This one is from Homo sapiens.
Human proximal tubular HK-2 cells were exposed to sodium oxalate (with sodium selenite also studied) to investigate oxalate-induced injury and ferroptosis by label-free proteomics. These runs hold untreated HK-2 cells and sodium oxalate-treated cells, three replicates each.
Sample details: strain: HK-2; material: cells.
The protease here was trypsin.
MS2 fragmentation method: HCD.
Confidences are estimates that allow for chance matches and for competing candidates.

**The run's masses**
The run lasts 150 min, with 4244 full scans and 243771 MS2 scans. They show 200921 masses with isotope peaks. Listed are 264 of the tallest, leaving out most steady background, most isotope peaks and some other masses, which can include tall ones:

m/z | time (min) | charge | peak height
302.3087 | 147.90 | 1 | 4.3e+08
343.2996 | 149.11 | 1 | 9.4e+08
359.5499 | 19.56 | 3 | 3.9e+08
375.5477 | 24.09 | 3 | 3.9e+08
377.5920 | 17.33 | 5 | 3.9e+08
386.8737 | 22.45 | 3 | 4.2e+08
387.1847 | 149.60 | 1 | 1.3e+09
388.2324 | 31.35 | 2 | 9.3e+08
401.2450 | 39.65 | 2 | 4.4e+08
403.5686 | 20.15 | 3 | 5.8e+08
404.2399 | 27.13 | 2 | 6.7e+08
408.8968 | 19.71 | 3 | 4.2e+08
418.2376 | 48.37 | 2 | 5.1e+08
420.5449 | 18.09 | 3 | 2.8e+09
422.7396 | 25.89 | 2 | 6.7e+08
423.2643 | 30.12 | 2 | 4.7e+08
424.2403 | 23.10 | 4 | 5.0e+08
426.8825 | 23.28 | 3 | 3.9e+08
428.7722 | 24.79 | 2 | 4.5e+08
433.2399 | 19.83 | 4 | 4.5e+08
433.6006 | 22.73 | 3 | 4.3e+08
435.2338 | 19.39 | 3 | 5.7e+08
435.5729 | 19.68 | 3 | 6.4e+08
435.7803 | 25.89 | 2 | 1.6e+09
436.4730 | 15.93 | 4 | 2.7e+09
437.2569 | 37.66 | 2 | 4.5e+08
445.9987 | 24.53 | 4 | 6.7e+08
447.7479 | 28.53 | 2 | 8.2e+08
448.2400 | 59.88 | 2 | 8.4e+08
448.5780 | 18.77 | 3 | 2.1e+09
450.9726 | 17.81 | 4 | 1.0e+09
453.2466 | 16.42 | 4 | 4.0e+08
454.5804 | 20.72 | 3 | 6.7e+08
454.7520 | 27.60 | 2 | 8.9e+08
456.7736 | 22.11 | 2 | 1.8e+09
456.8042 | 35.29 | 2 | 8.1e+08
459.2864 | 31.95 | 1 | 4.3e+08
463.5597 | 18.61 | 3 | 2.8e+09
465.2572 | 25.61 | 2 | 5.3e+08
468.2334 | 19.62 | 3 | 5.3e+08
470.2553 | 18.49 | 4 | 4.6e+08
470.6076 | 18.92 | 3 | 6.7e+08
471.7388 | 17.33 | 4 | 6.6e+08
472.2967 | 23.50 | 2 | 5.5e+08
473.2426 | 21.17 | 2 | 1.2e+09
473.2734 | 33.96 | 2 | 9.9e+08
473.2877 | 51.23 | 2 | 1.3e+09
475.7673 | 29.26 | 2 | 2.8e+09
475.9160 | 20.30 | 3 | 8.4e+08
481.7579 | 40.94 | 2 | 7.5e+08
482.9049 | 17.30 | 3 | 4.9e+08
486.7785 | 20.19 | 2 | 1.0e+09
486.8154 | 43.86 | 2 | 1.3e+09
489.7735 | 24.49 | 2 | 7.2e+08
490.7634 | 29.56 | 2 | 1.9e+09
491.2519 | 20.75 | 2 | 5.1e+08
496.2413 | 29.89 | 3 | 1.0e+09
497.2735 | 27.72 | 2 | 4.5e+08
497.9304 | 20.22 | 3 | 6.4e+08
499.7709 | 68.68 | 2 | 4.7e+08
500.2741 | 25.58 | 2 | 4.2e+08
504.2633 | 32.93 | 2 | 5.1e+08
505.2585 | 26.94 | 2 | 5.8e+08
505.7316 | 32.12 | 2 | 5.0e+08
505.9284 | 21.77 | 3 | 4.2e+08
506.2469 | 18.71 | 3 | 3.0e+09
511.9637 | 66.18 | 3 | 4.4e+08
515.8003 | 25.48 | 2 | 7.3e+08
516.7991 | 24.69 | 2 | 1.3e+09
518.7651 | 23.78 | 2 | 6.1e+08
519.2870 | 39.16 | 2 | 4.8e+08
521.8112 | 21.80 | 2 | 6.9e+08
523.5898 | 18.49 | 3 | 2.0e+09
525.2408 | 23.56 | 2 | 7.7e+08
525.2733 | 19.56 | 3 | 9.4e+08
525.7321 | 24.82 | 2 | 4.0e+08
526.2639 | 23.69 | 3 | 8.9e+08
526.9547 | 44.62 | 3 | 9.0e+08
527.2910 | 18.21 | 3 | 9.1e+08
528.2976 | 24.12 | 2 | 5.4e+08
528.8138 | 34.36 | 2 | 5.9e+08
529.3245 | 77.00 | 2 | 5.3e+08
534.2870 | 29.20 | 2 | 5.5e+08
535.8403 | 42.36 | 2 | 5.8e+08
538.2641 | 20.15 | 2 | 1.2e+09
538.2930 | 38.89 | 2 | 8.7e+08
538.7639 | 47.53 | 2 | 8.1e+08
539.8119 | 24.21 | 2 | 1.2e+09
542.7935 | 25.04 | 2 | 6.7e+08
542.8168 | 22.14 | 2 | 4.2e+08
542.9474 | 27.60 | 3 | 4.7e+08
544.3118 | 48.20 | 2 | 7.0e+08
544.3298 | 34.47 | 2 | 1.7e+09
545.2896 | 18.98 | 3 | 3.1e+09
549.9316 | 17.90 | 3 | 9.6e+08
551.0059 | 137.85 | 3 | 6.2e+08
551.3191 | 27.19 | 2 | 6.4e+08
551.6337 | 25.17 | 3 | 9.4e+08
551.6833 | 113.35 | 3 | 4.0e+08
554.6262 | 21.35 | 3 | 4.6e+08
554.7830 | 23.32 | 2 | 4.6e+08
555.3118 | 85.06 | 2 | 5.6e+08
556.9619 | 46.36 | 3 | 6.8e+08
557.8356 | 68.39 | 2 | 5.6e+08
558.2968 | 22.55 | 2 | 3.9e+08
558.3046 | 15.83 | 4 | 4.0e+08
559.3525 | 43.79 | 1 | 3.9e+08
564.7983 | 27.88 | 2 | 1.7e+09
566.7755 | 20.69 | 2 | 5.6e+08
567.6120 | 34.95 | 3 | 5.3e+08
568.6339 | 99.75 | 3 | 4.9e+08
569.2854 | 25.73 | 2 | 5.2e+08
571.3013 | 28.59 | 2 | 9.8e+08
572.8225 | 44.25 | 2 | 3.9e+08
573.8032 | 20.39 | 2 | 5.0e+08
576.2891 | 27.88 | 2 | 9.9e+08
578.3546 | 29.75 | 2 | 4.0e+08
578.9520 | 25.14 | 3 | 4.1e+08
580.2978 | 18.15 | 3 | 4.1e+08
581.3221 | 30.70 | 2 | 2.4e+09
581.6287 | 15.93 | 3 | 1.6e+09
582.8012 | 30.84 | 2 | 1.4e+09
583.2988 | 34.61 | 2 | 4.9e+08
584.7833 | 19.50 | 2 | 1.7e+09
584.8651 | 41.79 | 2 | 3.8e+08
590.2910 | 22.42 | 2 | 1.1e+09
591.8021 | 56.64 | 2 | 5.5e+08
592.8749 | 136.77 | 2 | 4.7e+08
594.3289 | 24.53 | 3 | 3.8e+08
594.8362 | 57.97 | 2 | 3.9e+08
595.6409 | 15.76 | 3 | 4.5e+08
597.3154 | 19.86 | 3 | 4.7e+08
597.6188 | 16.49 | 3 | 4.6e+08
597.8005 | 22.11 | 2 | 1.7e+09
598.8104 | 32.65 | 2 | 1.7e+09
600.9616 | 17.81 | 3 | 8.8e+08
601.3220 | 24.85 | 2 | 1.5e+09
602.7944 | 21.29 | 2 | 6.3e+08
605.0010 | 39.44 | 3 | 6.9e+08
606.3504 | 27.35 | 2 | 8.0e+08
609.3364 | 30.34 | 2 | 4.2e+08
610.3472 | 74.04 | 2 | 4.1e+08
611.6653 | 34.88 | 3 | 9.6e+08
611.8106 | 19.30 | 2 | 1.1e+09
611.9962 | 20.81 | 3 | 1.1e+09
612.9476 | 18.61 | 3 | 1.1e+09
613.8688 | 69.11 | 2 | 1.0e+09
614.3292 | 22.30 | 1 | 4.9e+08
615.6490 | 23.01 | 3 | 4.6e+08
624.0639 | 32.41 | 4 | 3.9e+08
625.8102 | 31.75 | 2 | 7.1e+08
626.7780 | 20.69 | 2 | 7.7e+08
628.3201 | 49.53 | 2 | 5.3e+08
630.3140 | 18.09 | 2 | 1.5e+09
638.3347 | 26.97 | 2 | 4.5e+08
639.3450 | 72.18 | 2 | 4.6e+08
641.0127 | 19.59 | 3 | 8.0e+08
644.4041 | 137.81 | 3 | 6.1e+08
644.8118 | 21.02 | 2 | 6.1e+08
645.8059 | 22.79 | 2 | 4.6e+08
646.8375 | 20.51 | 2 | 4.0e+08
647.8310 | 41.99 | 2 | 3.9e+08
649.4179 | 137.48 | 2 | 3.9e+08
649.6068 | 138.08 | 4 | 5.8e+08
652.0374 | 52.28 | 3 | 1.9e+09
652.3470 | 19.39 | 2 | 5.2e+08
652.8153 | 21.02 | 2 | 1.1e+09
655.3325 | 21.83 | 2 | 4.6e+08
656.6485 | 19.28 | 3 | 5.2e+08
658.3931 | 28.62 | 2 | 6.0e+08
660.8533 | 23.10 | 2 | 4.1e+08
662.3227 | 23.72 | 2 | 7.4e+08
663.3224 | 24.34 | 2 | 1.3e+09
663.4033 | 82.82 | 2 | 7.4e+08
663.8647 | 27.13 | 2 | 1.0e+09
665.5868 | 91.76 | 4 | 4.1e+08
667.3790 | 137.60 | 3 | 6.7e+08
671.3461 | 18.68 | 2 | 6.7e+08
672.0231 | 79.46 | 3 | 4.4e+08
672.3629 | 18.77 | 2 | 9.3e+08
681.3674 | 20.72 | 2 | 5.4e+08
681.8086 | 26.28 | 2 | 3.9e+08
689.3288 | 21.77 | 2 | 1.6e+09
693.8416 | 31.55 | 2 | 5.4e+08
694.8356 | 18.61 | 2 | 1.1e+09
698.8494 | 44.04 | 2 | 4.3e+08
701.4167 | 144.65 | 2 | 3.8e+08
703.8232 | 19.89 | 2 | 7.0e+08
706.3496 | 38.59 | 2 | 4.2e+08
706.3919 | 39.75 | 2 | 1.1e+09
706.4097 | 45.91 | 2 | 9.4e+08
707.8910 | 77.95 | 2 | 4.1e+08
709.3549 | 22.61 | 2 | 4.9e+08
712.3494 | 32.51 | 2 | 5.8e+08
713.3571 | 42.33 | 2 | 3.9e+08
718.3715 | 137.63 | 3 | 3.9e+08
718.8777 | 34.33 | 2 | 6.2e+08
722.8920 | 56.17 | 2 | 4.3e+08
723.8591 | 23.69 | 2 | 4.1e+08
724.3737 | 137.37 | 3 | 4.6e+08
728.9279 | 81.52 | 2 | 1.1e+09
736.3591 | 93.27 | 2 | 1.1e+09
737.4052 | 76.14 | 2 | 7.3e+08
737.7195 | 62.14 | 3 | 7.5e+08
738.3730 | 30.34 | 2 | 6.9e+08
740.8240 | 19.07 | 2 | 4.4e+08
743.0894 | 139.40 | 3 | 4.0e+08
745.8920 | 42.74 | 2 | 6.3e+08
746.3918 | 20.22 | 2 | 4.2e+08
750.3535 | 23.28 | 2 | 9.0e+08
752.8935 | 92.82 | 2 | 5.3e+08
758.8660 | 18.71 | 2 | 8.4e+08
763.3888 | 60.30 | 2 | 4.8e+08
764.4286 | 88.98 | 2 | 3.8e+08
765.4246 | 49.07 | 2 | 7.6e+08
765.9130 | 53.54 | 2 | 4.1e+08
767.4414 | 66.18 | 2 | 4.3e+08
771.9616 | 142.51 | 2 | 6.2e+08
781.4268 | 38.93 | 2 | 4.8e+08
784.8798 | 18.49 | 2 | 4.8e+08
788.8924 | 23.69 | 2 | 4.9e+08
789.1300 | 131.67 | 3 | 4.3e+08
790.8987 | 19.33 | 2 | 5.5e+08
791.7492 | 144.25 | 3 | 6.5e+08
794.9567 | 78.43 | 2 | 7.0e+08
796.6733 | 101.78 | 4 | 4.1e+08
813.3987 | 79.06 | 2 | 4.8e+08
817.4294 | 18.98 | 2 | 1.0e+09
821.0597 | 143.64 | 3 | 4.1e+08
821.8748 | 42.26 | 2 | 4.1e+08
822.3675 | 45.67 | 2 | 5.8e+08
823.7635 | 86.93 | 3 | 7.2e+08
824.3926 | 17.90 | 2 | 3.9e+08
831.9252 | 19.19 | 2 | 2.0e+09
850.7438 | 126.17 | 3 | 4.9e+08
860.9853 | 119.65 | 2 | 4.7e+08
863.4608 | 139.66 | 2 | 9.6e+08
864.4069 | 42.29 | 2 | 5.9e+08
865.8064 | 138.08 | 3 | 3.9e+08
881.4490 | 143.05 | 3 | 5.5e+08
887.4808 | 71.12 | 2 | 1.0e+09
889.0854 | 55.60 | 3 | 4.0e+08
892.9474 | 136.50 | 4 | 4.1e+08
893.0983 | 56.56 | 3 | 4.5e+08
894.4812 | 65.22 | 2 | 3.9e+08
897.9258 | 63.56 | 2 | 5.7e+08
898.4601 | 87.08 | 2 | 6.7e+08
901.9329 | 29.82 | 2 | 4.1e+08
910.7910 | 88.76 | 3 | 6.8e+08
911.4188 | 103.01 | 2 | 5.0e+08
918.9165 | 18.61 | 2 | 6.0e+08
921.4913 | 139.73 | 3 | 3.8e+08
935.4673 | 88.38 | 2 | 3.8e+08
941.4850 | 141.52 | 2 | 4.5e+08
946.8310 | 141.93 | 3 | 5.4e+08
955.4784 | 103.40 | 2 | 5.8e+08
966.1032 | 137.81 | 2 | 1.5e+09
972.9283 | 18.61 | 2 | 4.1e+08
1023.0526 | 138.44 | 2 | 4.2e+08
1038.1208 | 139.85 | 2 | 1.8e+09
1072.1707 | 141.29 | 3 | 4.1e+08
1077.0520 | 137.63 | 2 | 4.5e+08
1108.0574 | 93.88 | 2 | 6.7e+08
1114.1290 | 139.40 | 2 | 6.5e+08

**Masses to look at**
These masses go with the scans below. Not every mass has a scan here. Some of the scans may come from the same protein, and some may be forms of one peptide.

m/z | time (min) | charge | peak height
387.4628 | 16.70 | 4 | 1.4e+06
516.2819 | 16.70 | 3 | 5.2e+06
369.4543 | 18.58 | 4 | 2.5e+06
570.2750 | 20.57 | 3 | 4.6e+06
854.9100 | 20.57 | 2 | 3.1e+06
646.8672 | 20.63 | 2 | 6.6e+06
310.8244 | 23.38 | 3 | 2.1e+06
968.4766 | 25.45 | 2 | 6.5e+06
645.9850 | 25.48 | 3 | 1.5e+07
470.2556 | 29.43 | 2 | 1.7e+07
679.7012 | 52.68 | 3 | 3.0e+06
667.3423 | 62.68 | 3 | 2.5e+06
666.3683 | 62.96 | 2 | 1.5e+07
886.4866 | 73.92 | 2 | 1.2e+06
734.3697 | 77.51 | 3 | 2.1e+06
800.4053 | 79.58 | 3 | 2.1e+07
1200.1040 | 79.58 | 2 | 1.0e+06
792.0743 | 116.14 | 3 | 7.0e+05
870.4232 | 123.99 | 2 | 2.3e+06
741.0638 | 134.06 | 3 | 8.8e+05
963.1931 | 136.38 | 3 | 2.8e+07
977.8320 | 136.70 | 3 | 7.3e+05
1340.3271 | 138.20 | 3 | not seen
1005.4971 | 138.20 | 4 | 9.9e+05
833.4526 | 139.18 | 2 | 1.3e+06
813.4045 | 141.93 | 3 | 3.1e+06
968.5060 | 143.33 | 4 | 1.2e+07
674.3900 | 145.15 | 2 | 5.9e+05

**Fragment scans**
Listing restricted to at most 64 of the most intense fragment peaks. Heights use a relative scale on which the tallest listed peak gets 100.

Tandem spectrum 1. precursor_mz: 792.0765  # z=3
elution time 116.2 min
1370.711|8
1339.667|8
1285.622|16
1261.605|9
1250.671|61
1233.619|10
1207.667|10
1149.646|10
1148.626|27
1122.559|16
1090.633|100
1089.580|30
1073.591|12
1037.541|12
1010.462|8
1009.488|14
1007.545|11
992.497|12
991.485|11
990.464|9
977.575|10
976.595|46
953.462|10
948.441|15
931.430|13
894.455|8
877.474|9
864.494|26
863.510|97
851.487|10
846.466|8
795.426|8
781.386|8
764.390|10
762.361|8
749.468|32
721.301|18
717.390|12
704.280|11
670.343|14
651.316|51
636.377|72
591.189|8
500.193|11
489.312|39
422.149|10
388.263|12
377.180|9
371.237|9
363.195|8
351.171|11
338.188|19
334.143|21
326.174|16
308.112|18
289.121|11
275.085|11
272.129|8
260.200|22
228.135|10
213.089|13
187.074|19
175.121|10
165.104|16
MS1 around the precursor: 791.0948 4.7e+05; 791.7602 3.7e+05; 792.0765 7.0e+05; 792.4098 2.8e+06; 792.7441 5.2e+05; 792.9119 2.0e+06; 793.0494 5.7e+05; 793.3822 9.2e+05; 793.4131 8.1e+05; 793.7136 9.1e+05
Candidates, best first:
1) LGTDPTHVMGLYPDLLPTDYR (good, 90%)
Protein: Vam6/Vps39-like protein (VPS39, Q96JC1)
Peak labels: 175.121 y1, 338.188 y2, 651.316 y5, 764.390 y6, 877.474 y7, 992.497 y8, 1009.488 b10, 1122.559 b11, 1285.622 b12, 991.485 b10-H2O

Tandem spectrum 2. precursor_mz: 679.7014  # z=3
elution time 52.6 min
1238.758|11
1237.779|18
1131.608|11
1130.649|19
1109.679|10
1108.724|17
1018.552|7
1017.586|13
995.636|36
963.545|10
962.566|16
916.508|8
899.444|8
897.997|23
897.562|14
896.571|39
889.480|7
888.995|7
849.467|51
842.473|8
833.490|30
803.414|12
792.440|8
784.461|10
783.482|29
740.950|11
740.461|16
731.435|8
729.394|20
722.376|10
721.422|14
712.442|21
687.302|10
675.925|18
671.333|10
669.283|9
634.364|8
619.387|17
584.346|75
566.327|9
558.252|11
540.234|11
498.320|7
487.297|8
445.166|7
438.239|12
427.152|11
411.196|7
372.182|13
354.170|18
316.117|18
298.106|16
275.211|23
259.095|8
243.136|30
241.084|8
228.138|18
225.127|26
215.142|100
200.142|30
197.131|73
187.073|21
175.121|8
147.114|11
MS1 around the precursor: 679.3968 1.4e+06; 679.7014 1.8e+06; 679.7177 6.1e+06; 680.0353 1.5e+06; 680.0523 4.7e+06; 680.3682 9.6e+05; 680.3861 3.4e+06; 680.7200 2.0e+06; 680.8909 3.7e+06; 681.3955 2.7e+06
Candidates, best first:
1) QHLGATGGPGAQLGASFLQAR (good, 90%)
Protein: Ceroid-lipofuscinosis neuronal protein 6 (CLN6, Q9NWW5)
Peak labels: 175.121 y1, 487.297 y4, 634.364 y5, 792.440 y7, 849.467 y8, 722.376 b8

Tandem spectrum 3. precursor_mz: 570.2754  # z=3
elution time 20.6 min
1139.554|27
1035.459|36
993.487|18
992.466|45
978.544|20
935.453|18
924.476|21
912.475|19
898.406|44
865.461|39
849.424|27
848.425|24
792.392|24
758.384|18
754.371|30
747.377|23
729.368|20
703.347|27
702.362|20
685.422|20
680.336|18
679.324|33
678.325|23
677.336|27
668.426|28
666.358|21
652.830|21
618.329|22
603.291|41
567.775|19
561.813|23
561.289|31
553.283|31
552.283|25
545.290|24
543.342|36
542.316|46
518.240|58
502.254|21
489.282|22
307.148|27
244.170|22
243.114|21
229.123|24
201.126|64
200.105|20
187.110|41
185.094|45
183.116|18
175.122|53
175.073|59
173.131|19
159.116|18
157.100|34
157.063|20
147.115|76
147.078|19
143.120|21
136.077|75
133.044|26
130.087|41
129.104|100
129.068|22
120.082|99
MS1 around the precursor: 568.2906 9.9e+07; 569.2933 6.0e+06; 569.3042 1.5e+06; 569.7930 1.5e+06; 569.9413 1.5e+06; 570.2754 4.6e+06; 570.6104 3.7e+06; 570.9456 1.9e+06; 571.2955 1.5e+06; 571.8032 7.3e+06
Candidates, best first:
1) DSTTVAVHGEEIYC(+57.02)K (firm, 99%)
Protein: Cysteine and glycine-rich protein 1 (CSRP1, P21291)
Peak labels: 147.115 y1, 307.148 y2, 898.406 y7, 1035.459 y8, 518.240 y8++, 567.775 y9++, 603.291 y10++, 652.830 y11++, 703.347 y12++, 129.104 y1-H2O, 130.087 y1-NH3, 175.073 a2, 133.044 C(cam) immonium, 136.077 Y immonium

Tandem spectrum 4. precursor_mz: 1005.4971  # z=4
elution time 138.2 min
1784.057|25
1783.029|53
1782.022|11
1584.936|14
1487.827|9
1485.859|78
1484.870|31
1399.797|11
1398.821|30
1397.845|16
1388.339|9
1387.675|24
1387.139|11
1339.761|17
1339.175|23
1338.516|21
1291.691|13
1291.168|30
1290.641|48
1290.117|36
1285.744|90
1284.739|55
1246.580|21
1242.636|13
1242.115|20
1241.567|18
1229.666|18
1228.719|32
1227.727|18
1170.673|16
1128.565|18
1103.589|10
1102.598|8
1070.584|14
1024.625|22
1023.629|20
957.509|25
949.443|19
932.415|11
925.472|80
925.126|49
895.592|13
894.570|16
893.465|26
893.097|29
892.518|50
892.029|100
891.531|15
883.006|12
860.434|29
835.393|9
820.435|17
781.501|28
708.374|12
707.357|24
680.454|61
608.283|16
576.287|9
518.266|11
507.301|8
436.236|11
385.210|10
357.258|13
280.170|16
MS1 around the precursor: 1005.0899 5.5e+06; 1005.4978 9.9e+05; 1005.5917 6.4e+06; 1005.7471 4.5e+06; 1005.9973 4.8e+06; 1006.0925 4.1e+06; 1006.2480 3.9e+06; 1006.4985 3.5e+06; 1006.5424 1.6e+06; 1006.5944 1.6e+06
Candidates, best first:
1) FLEWMQNPEAPPPPEPTWEEQQTSVLHLVGDNFR (good, 90%)
Protein: Protein disulfide-isomerase A5 (PDIA5, Q14554)
Peak labels: 436.236 y3, 608.283 y5, 707.357 y6, 820.435 y7, 957.509 y8, 1070.584 y9, 1128.565 y19++, 1290.117 y22++, 860.434 y22+++, 925.126 y24+++, 576.287 b4, 835.393 b6, 949.443 b7, 1246.580 b10, 932.415 b7-NH3

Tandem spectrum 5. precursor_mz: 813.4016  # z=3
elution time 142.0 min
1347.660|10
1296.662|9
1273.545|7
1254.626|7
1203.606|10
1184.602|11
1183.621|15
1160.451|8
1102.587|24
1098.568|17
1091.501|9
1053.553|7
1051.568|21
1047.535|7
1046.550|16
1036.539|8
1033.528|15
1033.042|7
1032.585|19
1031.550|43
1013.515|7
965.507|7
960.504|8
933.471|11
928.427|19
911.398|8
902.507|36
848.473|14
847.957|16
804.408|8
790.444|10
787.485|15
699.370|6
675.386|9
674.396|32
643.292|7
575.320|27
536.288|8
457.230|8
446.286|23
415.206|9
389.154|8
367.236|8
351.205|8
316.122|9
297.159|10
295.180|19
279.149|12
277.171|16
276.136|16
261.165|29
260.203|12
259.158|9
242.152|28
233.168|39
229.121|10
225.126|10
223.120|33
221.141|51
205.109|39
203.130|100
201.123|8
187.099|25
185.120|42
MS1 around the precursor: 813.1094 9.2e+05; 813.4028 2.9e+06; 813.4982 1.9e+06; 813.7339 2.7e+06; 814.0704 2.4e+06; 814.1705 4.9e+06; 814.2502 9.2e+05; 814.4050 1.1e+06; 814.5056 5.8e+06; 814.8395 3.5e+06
Candidates, best first:
1) FLFQYDNYGSTAEDIVEWLK (firm, 99%)
Protein: Protein disulfide-isomerase A5 (PDIA5, Q14554)
Peak labels: 260.203 y2, 446.286 y3, 575.320 y4, 674.396 y5, 787.485 y6, 902.507 y7, 1031.550 y8, 1102.587 y9, 1203.606 y10, 1347.660 y12, 261.165 b2, 536.288 b4, 928.427 b7, 1091.501 b8, 1013.515 y8-H2O, 911.398 b7-NH3, 233.168 a2, 457.230 int. EDIV

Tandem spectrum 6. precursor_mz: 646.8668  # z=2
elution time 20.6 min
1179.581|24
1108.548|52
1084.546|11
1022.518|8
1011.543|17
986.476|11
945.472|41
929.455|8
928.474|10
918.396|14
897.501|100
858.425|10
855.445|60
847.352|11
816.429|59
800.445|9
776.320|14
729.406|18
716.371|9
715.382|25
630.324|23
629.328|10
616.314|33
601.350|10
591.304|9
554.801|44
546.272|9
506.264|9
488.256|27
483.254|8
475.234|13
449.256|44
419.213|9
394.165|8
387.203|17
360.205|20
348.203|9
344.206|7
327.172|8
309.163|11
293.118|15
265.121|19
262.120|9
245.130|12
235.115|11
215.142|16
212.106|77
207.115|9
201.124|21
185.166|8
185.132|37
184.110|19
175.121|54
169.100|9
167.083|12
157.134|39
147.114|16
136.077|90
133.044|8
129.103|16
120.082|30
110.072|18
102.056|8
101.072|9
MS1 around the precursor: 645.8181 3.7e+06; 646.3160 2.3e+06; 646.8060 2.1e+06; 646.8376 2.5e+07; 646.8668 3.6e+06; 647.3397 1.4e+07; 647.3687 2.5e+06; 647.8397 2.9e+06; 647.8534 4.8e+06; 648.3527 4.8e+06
Candidates, best first:
1) IAPNPAQLQGQR (firm, 99%)
Protein: Transcriptional repressor p66-beta (GATAD2B, Q8WXI9)
Peak labels: 175.121 y1, 360.205 y3, 488.256 y4, 601.350 y5, 729.406 y6, 800.445 y7, 897.501 y8, 449.256 y8++, 1011.543 y9, 554.801 y10++, 185.132 b2, 157.134 a2, 101.072 Q immonium

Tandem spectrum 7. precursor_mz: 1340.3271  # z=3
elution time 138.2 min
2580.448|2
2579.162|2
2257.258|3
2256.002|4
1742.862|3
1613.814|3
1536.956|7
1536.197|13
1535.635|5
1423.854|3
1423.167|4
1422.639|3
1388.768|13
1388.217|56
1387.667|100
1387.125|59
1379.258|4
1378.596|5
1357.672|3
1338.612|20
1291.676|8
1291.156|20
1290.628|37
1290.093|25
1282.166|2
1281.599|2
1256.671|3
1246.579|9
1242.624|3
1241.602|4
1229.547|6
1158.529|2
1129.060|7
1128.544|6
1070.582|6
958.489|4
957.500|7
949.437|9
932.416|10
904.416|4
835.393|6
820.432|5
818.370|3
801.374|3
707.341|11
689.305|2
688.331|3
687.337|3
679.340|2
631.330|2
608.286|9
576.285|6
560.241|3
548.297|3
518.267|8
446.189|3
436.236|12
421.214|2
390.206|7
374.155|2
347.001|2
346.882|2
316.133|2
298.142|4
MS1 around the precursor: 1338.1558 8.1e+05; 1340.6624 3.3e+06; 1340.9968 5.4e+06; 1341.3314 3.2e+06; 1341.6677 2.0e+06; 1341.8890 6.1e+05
Same neutral mass as scan 4, in a different charge state and at about the same time. Recurring here: scan 4's b10, y3, y5, y6, y7, y8, y9 and y19++.
Candidates, best first:
1) FLEWMQNPEAPPPPEPTWEEQQTSVLHLVGDNFR (good, 90%)
Protein: Protein disulfide-isomerase A5 (PDIA5, Q14554)
Peak labels: 436.236 y3, 608.286 y5, 707.341 y6, 820.432 y7, 957.500 y8, 1070.582 y9, 1256.671 y11, 1613.814 y14, 1742.862 y15, 1128.544 y19++, 1241.602 y21++, 390.206 b3, 576.285 b4, 835.393 b6, 949.437 b7, 1246.579 b10, 1281.599 y22-NH3++, 689.305 b5-H2O, 818.370 b6-NH3, 932.416 b7-NH3, 1229.547 b10-NH3, 1422.639 b12-H2O, 298.142 int. PEA, 421.214 int. PPPE, 446.189 int. WMQ, 518.267 int. PPPPE

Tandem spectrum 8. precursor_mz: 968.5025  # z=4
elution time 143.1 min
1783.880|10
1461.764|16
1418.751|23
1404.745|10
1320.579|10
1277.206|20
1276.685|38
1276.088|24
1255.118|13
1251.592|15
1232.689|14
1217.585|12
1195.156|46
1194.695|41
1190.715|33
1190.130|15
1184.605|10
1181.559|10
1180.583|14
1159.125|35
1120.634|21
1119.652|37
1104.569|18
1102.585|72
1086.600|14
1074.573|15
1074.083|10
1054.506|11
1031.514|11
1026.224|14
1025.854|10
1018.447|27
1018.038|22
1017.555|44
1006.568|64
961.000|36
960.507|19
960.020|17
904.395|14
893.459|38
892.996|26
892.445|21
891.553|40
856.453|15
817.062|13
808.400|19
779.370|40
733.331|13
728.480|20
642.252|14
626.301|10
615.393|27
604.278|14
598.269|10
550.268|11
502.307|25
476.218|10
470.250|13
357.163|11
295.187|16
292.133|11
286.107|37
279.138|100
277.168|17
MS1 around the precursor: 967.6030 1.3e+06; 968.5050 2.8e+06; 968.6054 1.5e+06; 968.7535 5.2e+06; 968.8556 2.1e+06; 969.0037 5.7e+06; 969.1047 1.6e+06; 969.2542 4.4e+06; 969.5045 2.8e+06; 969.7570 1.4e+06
Candidates, best first:
1) DTSPGSAYQEGGGLYALGLIHANHGGDIIDYLLNQLK (good, 90%)
Protein: 26S proteasome non-ATPase regulatory subunit 1 (PSMD1, Q99460)
Peak labels: 502.307 y4, 615.393 y5, 728.480 y6, 891.553 y7, 1006.568 y8, 1119.652 y9, 961.000 y17++, 1017.555 y18++, 1074.083 y19++, 1102.585 y20++, 1159.125 y21++, 1320.579 b14, 286.107 b3-H2O, 476.218 int. PGSAY, 604.278 int. PGSAYQ

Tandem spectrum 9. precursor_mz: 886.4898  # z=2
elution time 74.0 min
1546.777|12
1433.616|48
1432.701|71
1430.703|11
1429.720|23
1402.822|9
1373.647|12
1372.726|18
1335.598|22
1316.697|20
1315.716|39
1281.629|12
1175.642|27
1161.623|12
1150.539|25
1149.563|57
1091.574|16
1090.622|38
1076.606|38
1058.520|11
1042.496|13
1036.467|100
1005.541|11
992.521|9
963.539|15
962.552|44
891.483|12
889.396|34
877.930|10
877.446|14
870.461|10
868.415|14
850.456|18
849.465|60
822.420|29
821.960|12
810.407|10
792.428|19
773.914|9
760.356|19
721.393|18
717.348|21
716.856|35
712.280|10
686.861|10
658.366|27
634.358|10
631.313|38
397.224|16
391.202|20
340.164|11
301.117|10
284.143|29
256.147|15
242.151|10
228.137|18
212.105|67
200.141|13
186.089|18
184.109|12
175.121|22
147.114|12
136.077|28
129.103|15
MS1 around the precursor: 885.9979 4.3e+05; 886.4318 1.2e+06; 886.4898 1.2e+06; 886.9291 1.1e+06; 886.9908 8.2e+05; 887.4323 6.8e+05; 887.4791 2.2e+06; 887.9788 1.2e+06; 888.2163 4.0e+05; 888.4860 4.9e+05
Relative to scan 2, this peptide measures about 265.12 Da lighter. Shared peaks include scan 2's y1, y5, y7 and y8.
Candidates, best first:
1) LGATGGPGAQLGASFLQAR (firm, 99%)
Protein: Ceroid-lipofuscinosis neuronal protein 6 (CLN6, Q9NWW5)
Peak labels: 175.121 y1, 634.358 y5, 721.393 y6, 792.428 y7, 849.465 y8, 962.552 y9, 1161.623 y11, 1315.716 y13, 658.366 y13++, 1372.726 y14, 686.861 y14++, 242.151 b3, 810.407 b10

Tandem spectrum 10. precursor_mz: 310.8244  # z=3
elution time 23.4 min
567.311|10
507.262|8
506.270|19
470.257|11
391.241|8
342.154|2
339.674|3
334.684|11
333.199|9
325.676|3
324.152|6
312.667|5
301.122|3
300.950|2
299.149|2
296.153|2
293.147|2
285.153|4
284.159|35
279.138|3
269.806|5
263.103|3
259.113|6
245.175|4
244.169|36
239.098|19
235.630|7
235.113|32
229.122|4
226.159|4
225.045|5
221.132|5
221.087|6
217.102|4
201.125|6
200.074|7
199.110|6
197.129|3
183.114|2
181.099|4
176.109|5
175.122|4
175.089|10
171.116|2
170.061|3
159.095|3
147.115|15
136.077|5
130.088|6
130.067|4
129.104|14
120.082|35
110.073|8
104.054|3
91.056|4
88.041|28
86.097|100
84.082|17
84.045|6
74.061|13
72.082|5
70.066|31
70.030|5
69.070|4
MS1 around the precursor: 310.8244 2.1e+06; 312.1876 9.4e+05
Candidates, best first:
1) DFTPHWK (good, 85%)
Protein: Transcriptional repressor p66-beta (GATAD2B, Q8WXI9)
Peak labels: 147.115 y1, 74.061 y1++, 333.199 y2, 470.257 y3, 235.630 y3++, 567.311 y4, 284.159 y4++, 334.684 y5++, 263.103 b2, 129.104 y1-H2O, 130.088 y1-NH3, 325.676 y5-H2O++, 88.041 a1, 235.113 a2, 70.066 P immonium, 84.082 K-NH3 immonium, 110.073 H immonium, 120.082 F immonium, 159.095 W immonium

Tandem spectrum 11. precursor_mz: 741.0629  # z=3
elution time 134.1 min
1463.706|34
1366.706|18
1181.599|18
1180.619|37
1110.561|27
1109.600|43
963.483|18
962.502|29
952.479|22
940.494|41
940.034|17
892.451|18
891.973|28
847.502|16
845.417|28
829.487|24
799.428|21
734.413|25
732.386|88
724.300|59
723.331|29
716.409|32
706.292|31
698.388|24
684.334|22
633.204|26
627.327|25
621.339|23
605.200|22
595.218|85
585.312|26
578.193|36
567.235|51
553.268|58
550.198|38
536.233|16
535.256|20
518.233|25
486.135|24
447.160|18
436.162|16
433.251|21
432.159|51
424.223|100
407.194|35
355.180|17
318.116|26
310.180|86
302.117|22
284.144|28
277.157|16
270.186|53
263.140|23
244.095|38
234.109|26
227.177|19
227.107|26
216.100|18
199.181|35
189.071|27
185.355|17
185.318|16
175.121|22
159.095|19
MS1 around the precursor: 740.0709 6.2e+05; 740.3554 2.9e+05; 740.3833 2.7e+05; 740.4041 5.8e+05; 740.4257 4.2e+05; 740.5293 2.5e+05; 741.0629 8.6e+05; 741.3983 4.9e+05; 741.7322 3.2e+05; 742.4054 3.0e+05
Candidates, best first:
1) GVIYVPEPWAFYTLHVSSR (firm, 99%)
Protein: Ceroid-lipofuscinosis neuronal protein 6 (CLN6, Q9NWW5)
Peak labels: 175.121 y1, 585.312 y5, 698.388 y6, 799.428 y7, 962.502 y8, 1109.600 y9, 1180.619 y10, 1366.706 y11, 732.386 y12++, 845.417 y14++, 270.186 b3, 433.251 b4, 159.095 W immonium

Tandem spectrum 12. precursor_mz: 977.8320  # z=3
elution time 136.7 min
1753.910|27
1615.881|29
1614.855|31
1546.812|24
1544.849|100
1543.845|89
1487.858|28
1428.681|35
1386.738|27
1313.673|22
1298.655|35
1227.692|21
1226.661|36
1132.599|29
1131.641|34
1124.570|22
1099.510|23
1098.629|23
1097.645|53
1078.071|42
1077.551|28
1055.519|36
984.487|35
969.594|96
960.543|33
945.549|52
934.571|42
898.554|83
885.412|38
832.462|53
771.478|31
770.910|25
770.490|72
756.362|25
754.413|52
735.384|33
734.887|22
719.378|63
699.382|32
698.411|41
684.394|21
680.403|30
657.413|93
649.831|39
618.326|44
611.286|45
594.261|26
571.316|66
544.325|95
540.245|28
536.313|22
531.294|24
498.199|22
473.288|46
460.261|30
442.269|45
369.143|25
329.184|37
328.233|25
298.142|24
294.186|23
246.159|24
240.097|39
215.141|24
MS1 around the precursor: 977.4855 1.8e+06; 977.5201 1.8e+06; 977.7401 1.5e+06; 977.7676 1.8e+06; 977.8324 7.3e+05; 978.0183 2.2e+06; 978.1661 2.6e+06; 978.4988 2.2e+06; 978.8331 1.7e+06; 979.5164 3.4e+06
Candidates, best first:
1) LLTLEQPQGDSMMTC(+57.02)EQAQLLANLAR (good, 90%)
Protein: Catechol O-methyltransferase domain-containing protein 1 (COMTD1, Q86VU5)
Peak labels: 246.159 y2, 473.288 y4, 544.325 y5, 657.413 y6, 770.490 y7, 898.554 y8, 969.594 y9, 1097.645 y10, 1386.738 y12, 698.411 b6, 1313.673 b12, 735.384 y13-H2O++, 680.403 b6-H2O, 1077.551 b10-H2O

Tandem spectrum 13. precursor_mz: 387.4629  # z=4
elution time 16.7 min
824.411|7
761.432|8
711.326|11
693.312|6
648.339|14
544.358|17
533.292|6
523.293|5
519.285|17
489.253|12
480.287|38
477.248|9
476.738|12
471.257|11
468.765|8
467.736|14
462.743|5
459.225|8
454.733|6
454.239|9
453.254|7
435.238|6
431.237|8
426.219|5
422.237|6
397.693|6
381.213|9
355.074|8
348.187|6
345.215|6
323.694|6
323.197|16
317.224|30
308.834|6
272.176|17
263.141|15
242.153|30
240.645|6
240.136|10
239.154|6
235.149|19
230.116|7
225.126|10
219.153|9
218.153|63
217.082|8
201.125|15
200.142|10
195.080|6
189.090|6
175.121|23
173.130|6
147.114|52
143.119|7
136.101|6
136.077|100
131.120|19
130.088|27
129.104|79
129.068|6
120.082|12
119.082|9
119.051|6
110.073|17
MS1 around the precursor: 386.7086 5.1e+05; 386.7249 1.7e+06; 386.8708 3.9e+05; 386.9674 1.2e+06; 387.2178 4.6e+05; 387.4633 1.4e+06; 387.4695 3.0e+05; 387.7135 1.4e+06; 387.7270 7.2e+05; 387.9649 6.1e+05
Candidates, best first:
1) KGPSTVTDLEDTKR (good, 90%)
Protein: AP-2 complex subunit alpha-2 (AP2A2, O94973)
Peak labels: 175.121 y1, 519.285 y4, 648.339 y5, 761.432 y6, 381.213 y6++, 489.253 y8++, 471.257 b5, 453.254 b5-H2O, 454.239 b5-NH3

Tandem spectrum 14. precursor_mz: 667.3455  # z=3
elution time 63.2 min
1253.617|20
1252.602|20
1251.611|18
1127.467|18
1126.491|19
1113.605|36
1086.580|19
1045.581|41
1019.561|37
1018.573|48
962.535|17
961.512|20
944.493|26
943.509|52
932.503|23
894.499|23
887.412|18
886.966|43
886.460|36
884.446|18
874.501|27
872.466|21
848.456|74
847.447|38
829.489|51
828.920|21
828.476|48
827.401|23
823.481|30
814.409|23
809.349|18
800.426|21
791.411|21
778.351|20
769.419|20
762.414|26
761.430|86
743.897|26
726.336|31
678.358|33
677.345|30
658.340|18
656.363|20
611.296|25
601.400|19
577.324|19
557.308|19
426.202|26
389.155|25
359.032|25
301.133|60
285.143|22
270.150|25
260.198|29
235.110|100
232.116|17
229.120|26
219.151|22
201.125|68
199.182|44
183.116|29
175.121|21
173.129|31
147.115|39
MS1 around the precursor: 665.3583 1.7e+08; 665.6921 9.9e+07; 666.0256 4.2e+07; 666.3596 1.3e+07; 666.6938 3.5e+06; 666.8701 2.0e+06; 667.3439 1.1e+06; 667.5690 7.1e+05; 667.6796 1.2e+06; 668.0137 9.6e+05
Candidates, best first:
1) YHPNVDTQGNIC(+57.02)LDILK (firm, 99%)
Protein: Ubiquitin-conjugating enzyme E2 C (UBE2C, O00762)
Peak labels: 147.115 y1, 260.198 y2, 601.400 y5, 761.430 y6, 874.501 y7, 1045.581 y9, 301.133 b2, 611.296 b5, 726.336 b6, 1126.491 b10, 809.349 b7-H2O

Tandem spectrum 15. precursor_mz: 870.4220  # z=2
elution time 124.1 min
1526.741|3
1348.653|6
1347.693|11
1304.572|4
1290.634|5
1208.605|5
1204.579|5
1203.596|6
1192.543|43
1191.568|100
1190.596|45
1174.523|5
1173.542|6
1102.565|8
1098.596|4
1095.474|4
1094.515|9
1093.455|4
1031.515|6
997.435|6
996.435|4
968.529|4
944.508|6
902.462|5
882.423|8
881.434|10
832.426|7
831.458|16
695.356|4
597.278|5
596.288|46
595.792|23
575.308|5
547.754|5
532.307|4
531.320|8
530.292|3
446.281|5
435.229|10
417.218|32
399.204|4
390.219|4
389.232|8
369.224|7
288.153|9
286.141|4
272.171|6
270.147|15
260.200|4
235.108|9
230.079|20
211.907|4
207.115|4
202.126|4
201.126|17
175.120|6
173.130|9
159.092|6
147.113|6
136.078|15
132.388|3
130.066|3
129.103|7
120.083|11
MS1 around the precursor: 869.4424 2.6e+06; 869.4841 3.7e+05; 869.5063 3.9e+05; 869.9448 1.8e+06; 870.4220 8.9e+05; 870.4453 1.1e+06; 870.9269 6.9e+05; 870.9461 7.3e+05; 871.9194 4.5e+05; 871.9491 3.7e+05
Against scan 5, this peptide measures about 698.35 Da lighter. The peaks in common include that scan's y2, y3, y4 and y9. Shifted by that mass: that scan's b7 to 230.079 (b2 here).
Candidates, best first:
1) DNYGSTAEDIVEWLK (fair, 75%)
Protein: Protein disulfide-isomerase A5 (PDIA5, Q14554), if the peptide is right
Peak labels: 147.113 y1, 260.200 y2, 446.281 y3, 575.308 y4, 1102.565 y9, 1290.634 y11, 1347.693 y12, 230.079 b2, 129.103 y1-H2O, 136.078 Y immonium, 159.092 W immonium

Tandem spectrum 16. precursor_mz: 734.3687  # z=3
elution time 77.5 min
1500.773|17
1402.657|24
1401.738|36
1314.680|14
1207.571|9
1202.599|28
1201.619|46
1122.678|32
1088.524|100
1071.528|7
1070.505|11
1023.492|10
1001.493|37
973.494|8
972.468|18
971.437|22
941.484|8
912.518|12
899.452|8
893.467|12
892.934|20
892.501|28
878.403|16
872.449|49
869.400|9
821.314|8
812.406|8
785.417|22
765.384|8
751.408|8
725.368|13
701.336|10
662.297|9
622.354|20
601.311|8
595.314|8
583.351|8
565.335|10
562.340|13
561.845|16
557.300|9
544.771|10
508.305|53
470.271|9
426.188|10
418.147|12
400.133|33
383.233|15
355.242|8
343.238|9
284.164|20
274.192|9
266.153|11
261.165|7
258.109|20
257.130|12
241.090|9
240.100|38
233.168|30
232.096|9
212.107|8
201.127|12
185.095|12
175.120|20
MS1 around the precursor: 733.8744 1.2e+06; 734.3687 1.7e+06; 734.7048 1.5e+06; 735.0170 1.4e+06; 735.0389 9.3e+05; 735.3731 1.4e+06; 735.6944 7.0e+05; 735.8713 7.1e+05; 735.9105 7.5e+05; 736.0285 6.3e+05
Candidates, best first:
1) EQC(+57.02)PSVVSLLSESYNPHVR (firm, 99%)
Protein: 26S proteasome non-ATPase regulatory subunit 1 (PSMD1, Q99460)
Peak labels: 175.120 y1, 274.192 y2, 508.305 y4, 622.354 y5, 785.417 y6, 872.449 y7, 1001.493 y8, 1088.524 y9, 544.771 y9++, 1201.619 y10, 601.311 y10++, 1314.680 y11, 1401.738 y12, 1500.773 y13, 972.468 y17++, 258.109 b2, 418.147 b3, 1070.505 y9-H2O, 240.100 b2-H2O, 241.090 b2-NH3, 400.133 b3-H2O, 869.400 b8-H2O, 185.095 int. PS, 201.127 int. SL, 212.107 int. NP, 266.153 int. PSV-H2O, 284.164 int. PSV, 383.233 int. PSVV, 583.351 int. PSVVSL

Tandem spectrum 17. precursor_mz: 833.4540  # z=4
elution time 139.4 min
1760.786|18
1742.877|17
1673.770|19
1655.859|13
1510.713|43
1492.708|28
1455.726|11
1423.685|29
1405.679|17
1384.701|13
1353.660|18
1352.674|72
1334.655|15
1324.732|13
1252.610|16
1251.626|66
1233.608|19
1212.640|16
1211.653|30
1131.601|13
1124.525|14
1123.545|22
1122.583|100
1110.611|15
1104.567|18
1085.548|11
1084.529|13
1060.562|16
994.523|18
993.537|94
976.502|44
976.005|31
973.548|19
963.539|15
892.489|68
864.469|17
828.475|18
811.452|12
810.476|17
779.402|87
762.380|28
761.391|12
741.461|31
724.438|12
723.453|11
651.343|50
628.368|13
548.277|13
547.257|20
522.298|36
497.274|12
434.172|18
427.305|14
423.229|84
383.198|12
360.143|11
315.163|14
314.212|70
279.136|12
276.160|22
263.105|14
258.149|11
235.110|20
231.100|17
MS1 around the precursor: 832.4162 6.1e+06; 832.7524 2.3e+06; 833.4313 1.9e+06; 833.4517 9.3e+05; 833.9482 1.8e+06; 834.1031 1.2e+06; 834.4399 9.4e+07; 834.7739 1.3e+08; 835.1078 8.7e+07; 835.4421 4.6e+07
Candidates, best first: none found

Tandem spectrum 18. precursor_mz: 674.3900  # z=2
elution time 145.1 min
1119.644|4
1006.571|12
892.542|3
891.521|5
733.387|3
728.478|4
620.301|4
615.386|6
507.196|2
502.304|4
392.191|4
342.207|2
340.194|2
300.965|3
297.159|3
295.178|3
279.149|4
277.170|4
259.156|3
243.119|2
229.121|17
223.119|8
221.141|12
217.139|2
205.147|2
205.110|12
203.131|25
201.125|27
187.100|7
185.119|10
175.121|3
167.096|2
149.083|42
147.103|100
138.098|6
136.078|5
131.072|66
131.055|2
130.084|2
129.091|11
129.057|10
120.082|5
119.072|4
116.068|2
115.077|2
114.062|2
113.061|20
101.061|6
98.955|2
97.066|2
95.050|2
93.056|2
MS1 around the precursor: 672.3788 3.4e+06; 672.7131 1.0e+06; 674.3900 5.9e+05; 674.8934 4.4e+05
Relative to scan 8, this peptide measures about 2523.22 Da lighter. Shared peaks include that scan's y4, y5, y6, y8 and y9.
Candidates, best first:
1) DIIDYLLNQLK (good, 85%)
Protein: 26S proteasome non-ATPase regulatory subunit 1 (PSMD1, Q99460)
Peak labels: 502.304 y4, 615.386 y5, 728.478 y6, 1006.571 y8, 1119.644 y9, 229.121 b2, 342.207 b3, 620.301 b5, 733.387 b6, 201.125 a2, 136.078 Y immonium

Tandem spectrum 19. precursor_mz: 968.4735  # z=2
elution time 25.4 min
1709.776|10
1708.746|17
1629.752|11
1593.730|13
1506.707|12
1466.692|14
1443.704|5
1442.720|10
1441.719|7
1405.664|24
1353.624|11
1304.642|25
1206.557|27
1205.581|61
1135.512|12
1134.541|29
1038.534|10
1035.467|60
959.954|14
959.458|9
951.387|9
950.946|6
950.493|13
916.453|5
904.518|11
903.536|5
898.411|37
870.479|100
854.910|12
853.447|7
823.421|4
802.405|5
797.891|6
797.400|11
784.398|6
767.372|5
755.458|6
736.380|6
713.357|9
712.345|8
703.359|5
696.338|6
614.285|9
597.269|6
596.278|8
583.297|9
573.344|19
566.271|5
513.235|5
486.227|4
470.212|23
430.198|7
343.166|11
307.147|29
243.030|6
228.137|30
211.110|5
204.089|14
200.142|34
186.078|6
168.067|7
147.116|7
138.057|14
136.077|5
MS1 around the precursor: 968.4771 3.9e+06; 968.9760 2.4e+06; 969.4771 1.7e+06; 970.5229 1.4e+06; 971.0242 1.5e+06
Against scan 3, the neutral mass is about 227.13 Da heavier. Recurring here: scan 3's y1, y2, y7, y8 and y12++.
Candidates, best first:
1) NLDSTTVAVHGEEIYC(+57.02)K (firm, 99%)
Protein: Cysteine and glycine-rich protein 1 (CSRP1, P21291)
Peak labels: 147.116 y1, 307.147 y2, 470.212 y3, 583.297 y4, 712.345 y5, 898.411 y7, 1035.467 y8, 1134.541 y9, 1205.581 y10, 1304.642 y11, 703.359 y12++, 797.400 y14++, 854.910 y15++, 228.137 b2, 343.166 b3, 430.198 b4, 802.405 b8, 1038.534 b10, 1353.624 b13, 566.271 y4-NH3, 211.110 b2-NH3, 513.235 b5-H2O, 614.285 b6-H2O, 713.357 b7-H2O, 784.398 b8-H2O, 200.142 a2, 959.458 precursor-H2O++, 959.954 precursor-NH3++, 136.077 Y immonium

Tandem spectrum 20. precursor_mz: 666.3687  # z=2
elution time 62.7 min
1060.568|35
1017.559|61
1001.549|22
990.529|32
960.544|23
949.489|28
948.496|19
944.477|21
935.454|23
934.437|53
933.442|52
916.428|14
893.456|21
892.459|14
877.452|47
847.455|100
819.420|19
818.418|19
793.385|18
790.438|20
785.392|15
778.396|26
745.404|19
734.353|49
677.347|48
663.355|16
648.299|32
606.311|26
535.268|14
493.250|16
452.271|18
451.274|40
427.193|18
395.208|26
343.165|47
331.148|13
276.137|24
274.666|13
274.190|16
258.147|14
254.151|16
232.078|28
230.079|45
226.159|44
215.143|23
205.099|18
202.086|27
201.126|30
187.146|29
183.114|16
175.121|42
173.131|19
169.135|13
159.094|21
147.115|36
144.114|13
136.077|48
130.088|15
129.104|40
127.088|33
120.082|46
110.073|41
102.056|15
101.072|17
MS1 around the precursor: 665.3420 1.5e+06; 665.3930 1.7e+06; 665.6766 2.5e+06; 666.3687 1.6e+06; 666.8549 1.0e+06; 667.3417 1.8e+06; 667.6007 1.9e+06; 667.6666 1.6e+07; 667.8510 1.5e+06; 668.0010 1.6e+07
Candidates, best first:
1) GGSLGLGLAAMGTAR (firm, 99%)
Protein: 26S proteasome non-ATPase regulatory subunit 1 (PSMD1, Q99460)
Peak labels: 175.121 y1, 535.268 y5, 606.311 y6, 677.347 y7, 790.438 y8, 847.455 y9, 960.544 y10, 1017.559 y11, 202.086 b3

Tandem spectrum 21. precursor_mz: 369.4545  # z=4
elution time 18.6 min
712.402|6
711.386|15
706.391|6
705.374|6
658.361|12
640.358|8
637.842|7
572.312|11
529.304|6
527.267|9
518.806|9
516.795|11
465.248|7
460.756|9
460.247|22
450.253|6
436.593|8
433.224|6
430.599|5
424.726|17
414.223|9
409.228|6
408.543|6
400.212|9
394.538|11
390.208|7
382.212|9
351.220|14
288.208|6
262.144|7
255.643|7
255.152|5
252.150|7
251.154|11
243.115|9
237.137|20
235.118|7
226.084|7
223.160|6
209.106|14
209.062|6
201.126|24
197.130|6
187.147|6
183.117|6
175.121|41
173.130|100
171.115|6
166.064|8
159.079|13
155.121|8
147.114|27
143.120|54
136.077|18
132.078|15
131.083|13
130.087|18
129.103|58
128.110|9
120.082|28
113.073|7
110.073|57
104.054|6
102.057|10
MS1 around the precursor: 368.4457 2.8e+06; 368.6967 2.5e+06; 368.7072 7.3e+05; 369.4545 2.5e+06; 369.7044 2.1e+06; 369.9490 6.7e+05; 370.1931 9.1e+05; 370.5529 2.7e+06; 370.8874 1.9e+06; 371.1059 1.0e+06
Candidates, best first:
1) TVNQLAHALHQDK (firm, 99%)
Protein: Mitofusin-2 (MFN2, O95140)
Peak labels: 147.114 y1, 262.144 y2, 390.208 y3, 527.267 y4, 640.358 y5, 711.386 y6, 424.726 y7++, 460.247 y8++, 516.795 y9++, 637.842 y11++, 201.126 b2, 129.103 y1-H2O, 130.087 y1-NH3, 572.312 y10-NH3++, 183.117 b2-H2O, 409.228 b8-H2O++, 173.130 a2, 450.253 int. QLAH, 110.073 H immonium

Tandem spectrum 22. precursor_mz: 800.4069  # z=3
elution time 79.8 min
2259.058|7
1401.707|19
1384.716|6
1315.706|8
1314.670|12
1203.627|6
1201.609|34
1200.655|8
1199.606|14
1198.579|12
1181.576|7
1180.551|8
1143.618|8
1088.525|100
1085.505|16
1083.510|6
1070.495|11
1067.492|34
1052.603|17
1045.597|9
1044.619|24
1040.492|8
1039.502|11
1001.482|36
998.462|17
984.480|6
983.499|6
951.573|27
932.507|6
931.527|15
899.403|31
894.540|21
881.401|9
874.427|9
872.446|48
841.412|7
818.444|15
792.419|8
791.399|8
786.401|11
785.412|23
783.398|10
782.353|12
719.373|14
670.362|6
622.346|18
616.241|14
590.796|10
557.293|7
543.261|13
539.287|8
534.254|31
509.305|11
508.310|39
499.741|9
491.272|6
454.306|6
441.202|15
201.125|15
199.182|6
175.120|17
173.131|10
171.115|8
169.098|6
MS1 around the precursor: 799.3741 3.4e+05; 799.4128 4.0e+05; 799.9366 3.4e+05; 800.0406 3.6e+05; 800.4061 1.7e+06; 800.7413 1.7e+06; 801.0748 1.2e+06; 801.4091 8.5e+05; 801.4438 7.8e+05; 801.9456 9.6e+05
Compared with scan 16, the neutral mass is about 198.11 Da heavier. Recurring here: scan 16's y5, y6, y7, y8, y9, y10, y11 and y12.
Candidates, best first:
1) TPEQC(+57.02)PSVVSLLSESYNPHVR (firm, 98%)
Protein: 26S proteasome non-ATPase regulatory subunit 1 (PSMD1, Q99460)
Peak labels: 175.120 y1, 508.310 y4, 622.346 y5, 785.412 y6, 872.446 y7, 1001.482 y8, 1088.525 y9, 1201.609 y10, 1314.670 y11, 1401.707 y12, 616.241 b5, 899.403 b8, 998.462 b9, 1085.505 b10, 1198.579 b11, 491.272 y4-NH3, 1070.495 y9-H2O, 1384.716 y12-NH3, 881.401 b8-H2O, 1067.492 b10-H2O, 1180.551 b11-H2O, 1181.576 b11-NH3, 171.115 a2, 173.131 int. SL-CO, 201.125 int. SL

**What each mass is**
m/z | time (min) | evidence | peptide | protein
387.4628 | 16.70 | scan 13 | KGPSTVTDLEDTKR | AP2A2
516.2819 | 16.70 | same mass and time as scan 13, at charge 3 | KGPSTVTDLEDTKR | AP2A2
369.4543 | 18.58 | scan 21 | TVNQLAHALHQDK | MFN2
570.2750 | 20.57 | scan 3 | DSTTVAVHGEEIYC(+57.02)K | CSRP1
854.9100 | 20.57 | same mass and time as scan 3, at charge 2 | DSTTVAVHGEEIYC(+57.02)K | CSRP1
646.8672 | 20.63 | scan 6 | IAPNPAQLQGQR | GATAD2B
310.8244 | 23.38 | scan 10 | DFTPHWK | GATAD2B
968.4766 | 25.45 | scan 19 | NLDSTTVAVHGEEIYC(+57.02)K | CSRP1
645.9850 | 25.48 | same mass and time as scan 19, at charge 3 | NLDSTTVAVHGEEIYC(+57.02)K | CSRP1
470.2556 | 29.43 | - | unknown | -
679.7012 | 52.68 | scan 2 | QHLGATGGPGAQLGASFLQAR | CLN6
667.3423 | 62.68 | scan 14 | YHPNVDTQGNIC(+57.02)LDILK | UBE2C
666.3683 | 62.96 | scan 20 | GGSLGLGLAAMGTAR | PSMD1
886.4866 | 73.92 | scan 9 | LGATGGPGAQLGASFLQAR | CLN6
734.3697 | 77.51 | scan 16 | EQC(+57.02)PSVVSLLSESYNPHVR | PSMD1
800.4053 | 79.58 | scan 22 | TPEQC(+57.02)PSVVSLLSESYNPHVR | PSMD1
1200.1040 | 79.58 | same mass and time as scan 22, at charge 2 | TPEQC(+57.02)PSVVSLLSESYNPHVR | PSMD1
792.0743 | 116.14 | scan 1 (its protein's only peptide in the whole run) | LGTDPTHVMGLYPDLLPTDYR | VPS39 (rests on one peptide)
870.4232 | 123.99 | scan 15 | DNYGSTAEDIVEWLK (uncertain) | PDIA5, if the peptide is right
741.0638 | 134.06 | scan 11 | GVIYVPEPWAFYTLHVSSR | CLN6
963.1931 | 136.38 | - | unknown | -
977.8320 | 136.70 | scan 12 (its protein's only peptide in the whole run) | LLTLEQPQGDSMMTC(+57.02)EQAQLLANLAR | COMTD1 (rests on one peptide)
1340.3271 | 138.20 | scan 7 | FLEWMQNPEAPPPPEPTWEEQQTSVLHLVGDNFR | PDIA5
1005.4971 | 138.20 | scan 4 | FLEWMQNPEAPPPPEPTWEEQQTSVLHLVGDNFR | PDIA5
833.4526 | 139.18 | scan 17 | unknown | -
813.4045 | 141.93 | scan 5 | FLFQYDNYGSTAEDIVEWLK | PDIA5
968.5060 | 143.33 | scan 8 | DTSPGSAYQEGGGLYALGLIHANHGGDIIDYLLNQLK | PSMD1
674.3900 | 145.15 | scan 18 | DIIDYLLNQLK | PSMD1

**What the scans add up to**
- Scans 2, 9 and 11: 3 peptides of Ceroid-lipofuscinosis neuronal protein 6 (CLN6, Q9NWW5). These scans cover residues 8-28 and 292-310 of its 311 residues.
- Scans 3 and 19: 2 peptides of Cysteine and glycine-rich protein 1 (CSRP1, P21291). These scans cover residues 43-59 of its 193 residues.
- Scans 4, 5 and 7: 2 peptides of Protein disulfide-isomerase A5 (PDIA5, Q14554). These scans cover residues 238-257 and 375-408 of its 519 residues. Scan 15 may belong here too.
- Scans 6 and 10: 2 peptides of Transcriptional repressor p66-beta (GATAD2B, Q8WXI9). These scans cover residues 266-277 and 426-432 of its 593 residues.
- Scans 8, 16, 18, 20 and 22: 5 peptides of 26S proteasome non-ATPase regulatory subunit 1 (PSMD1, Q99460). These scans cover residues 430-466, 476-490 and 629-649 of its 953 residues.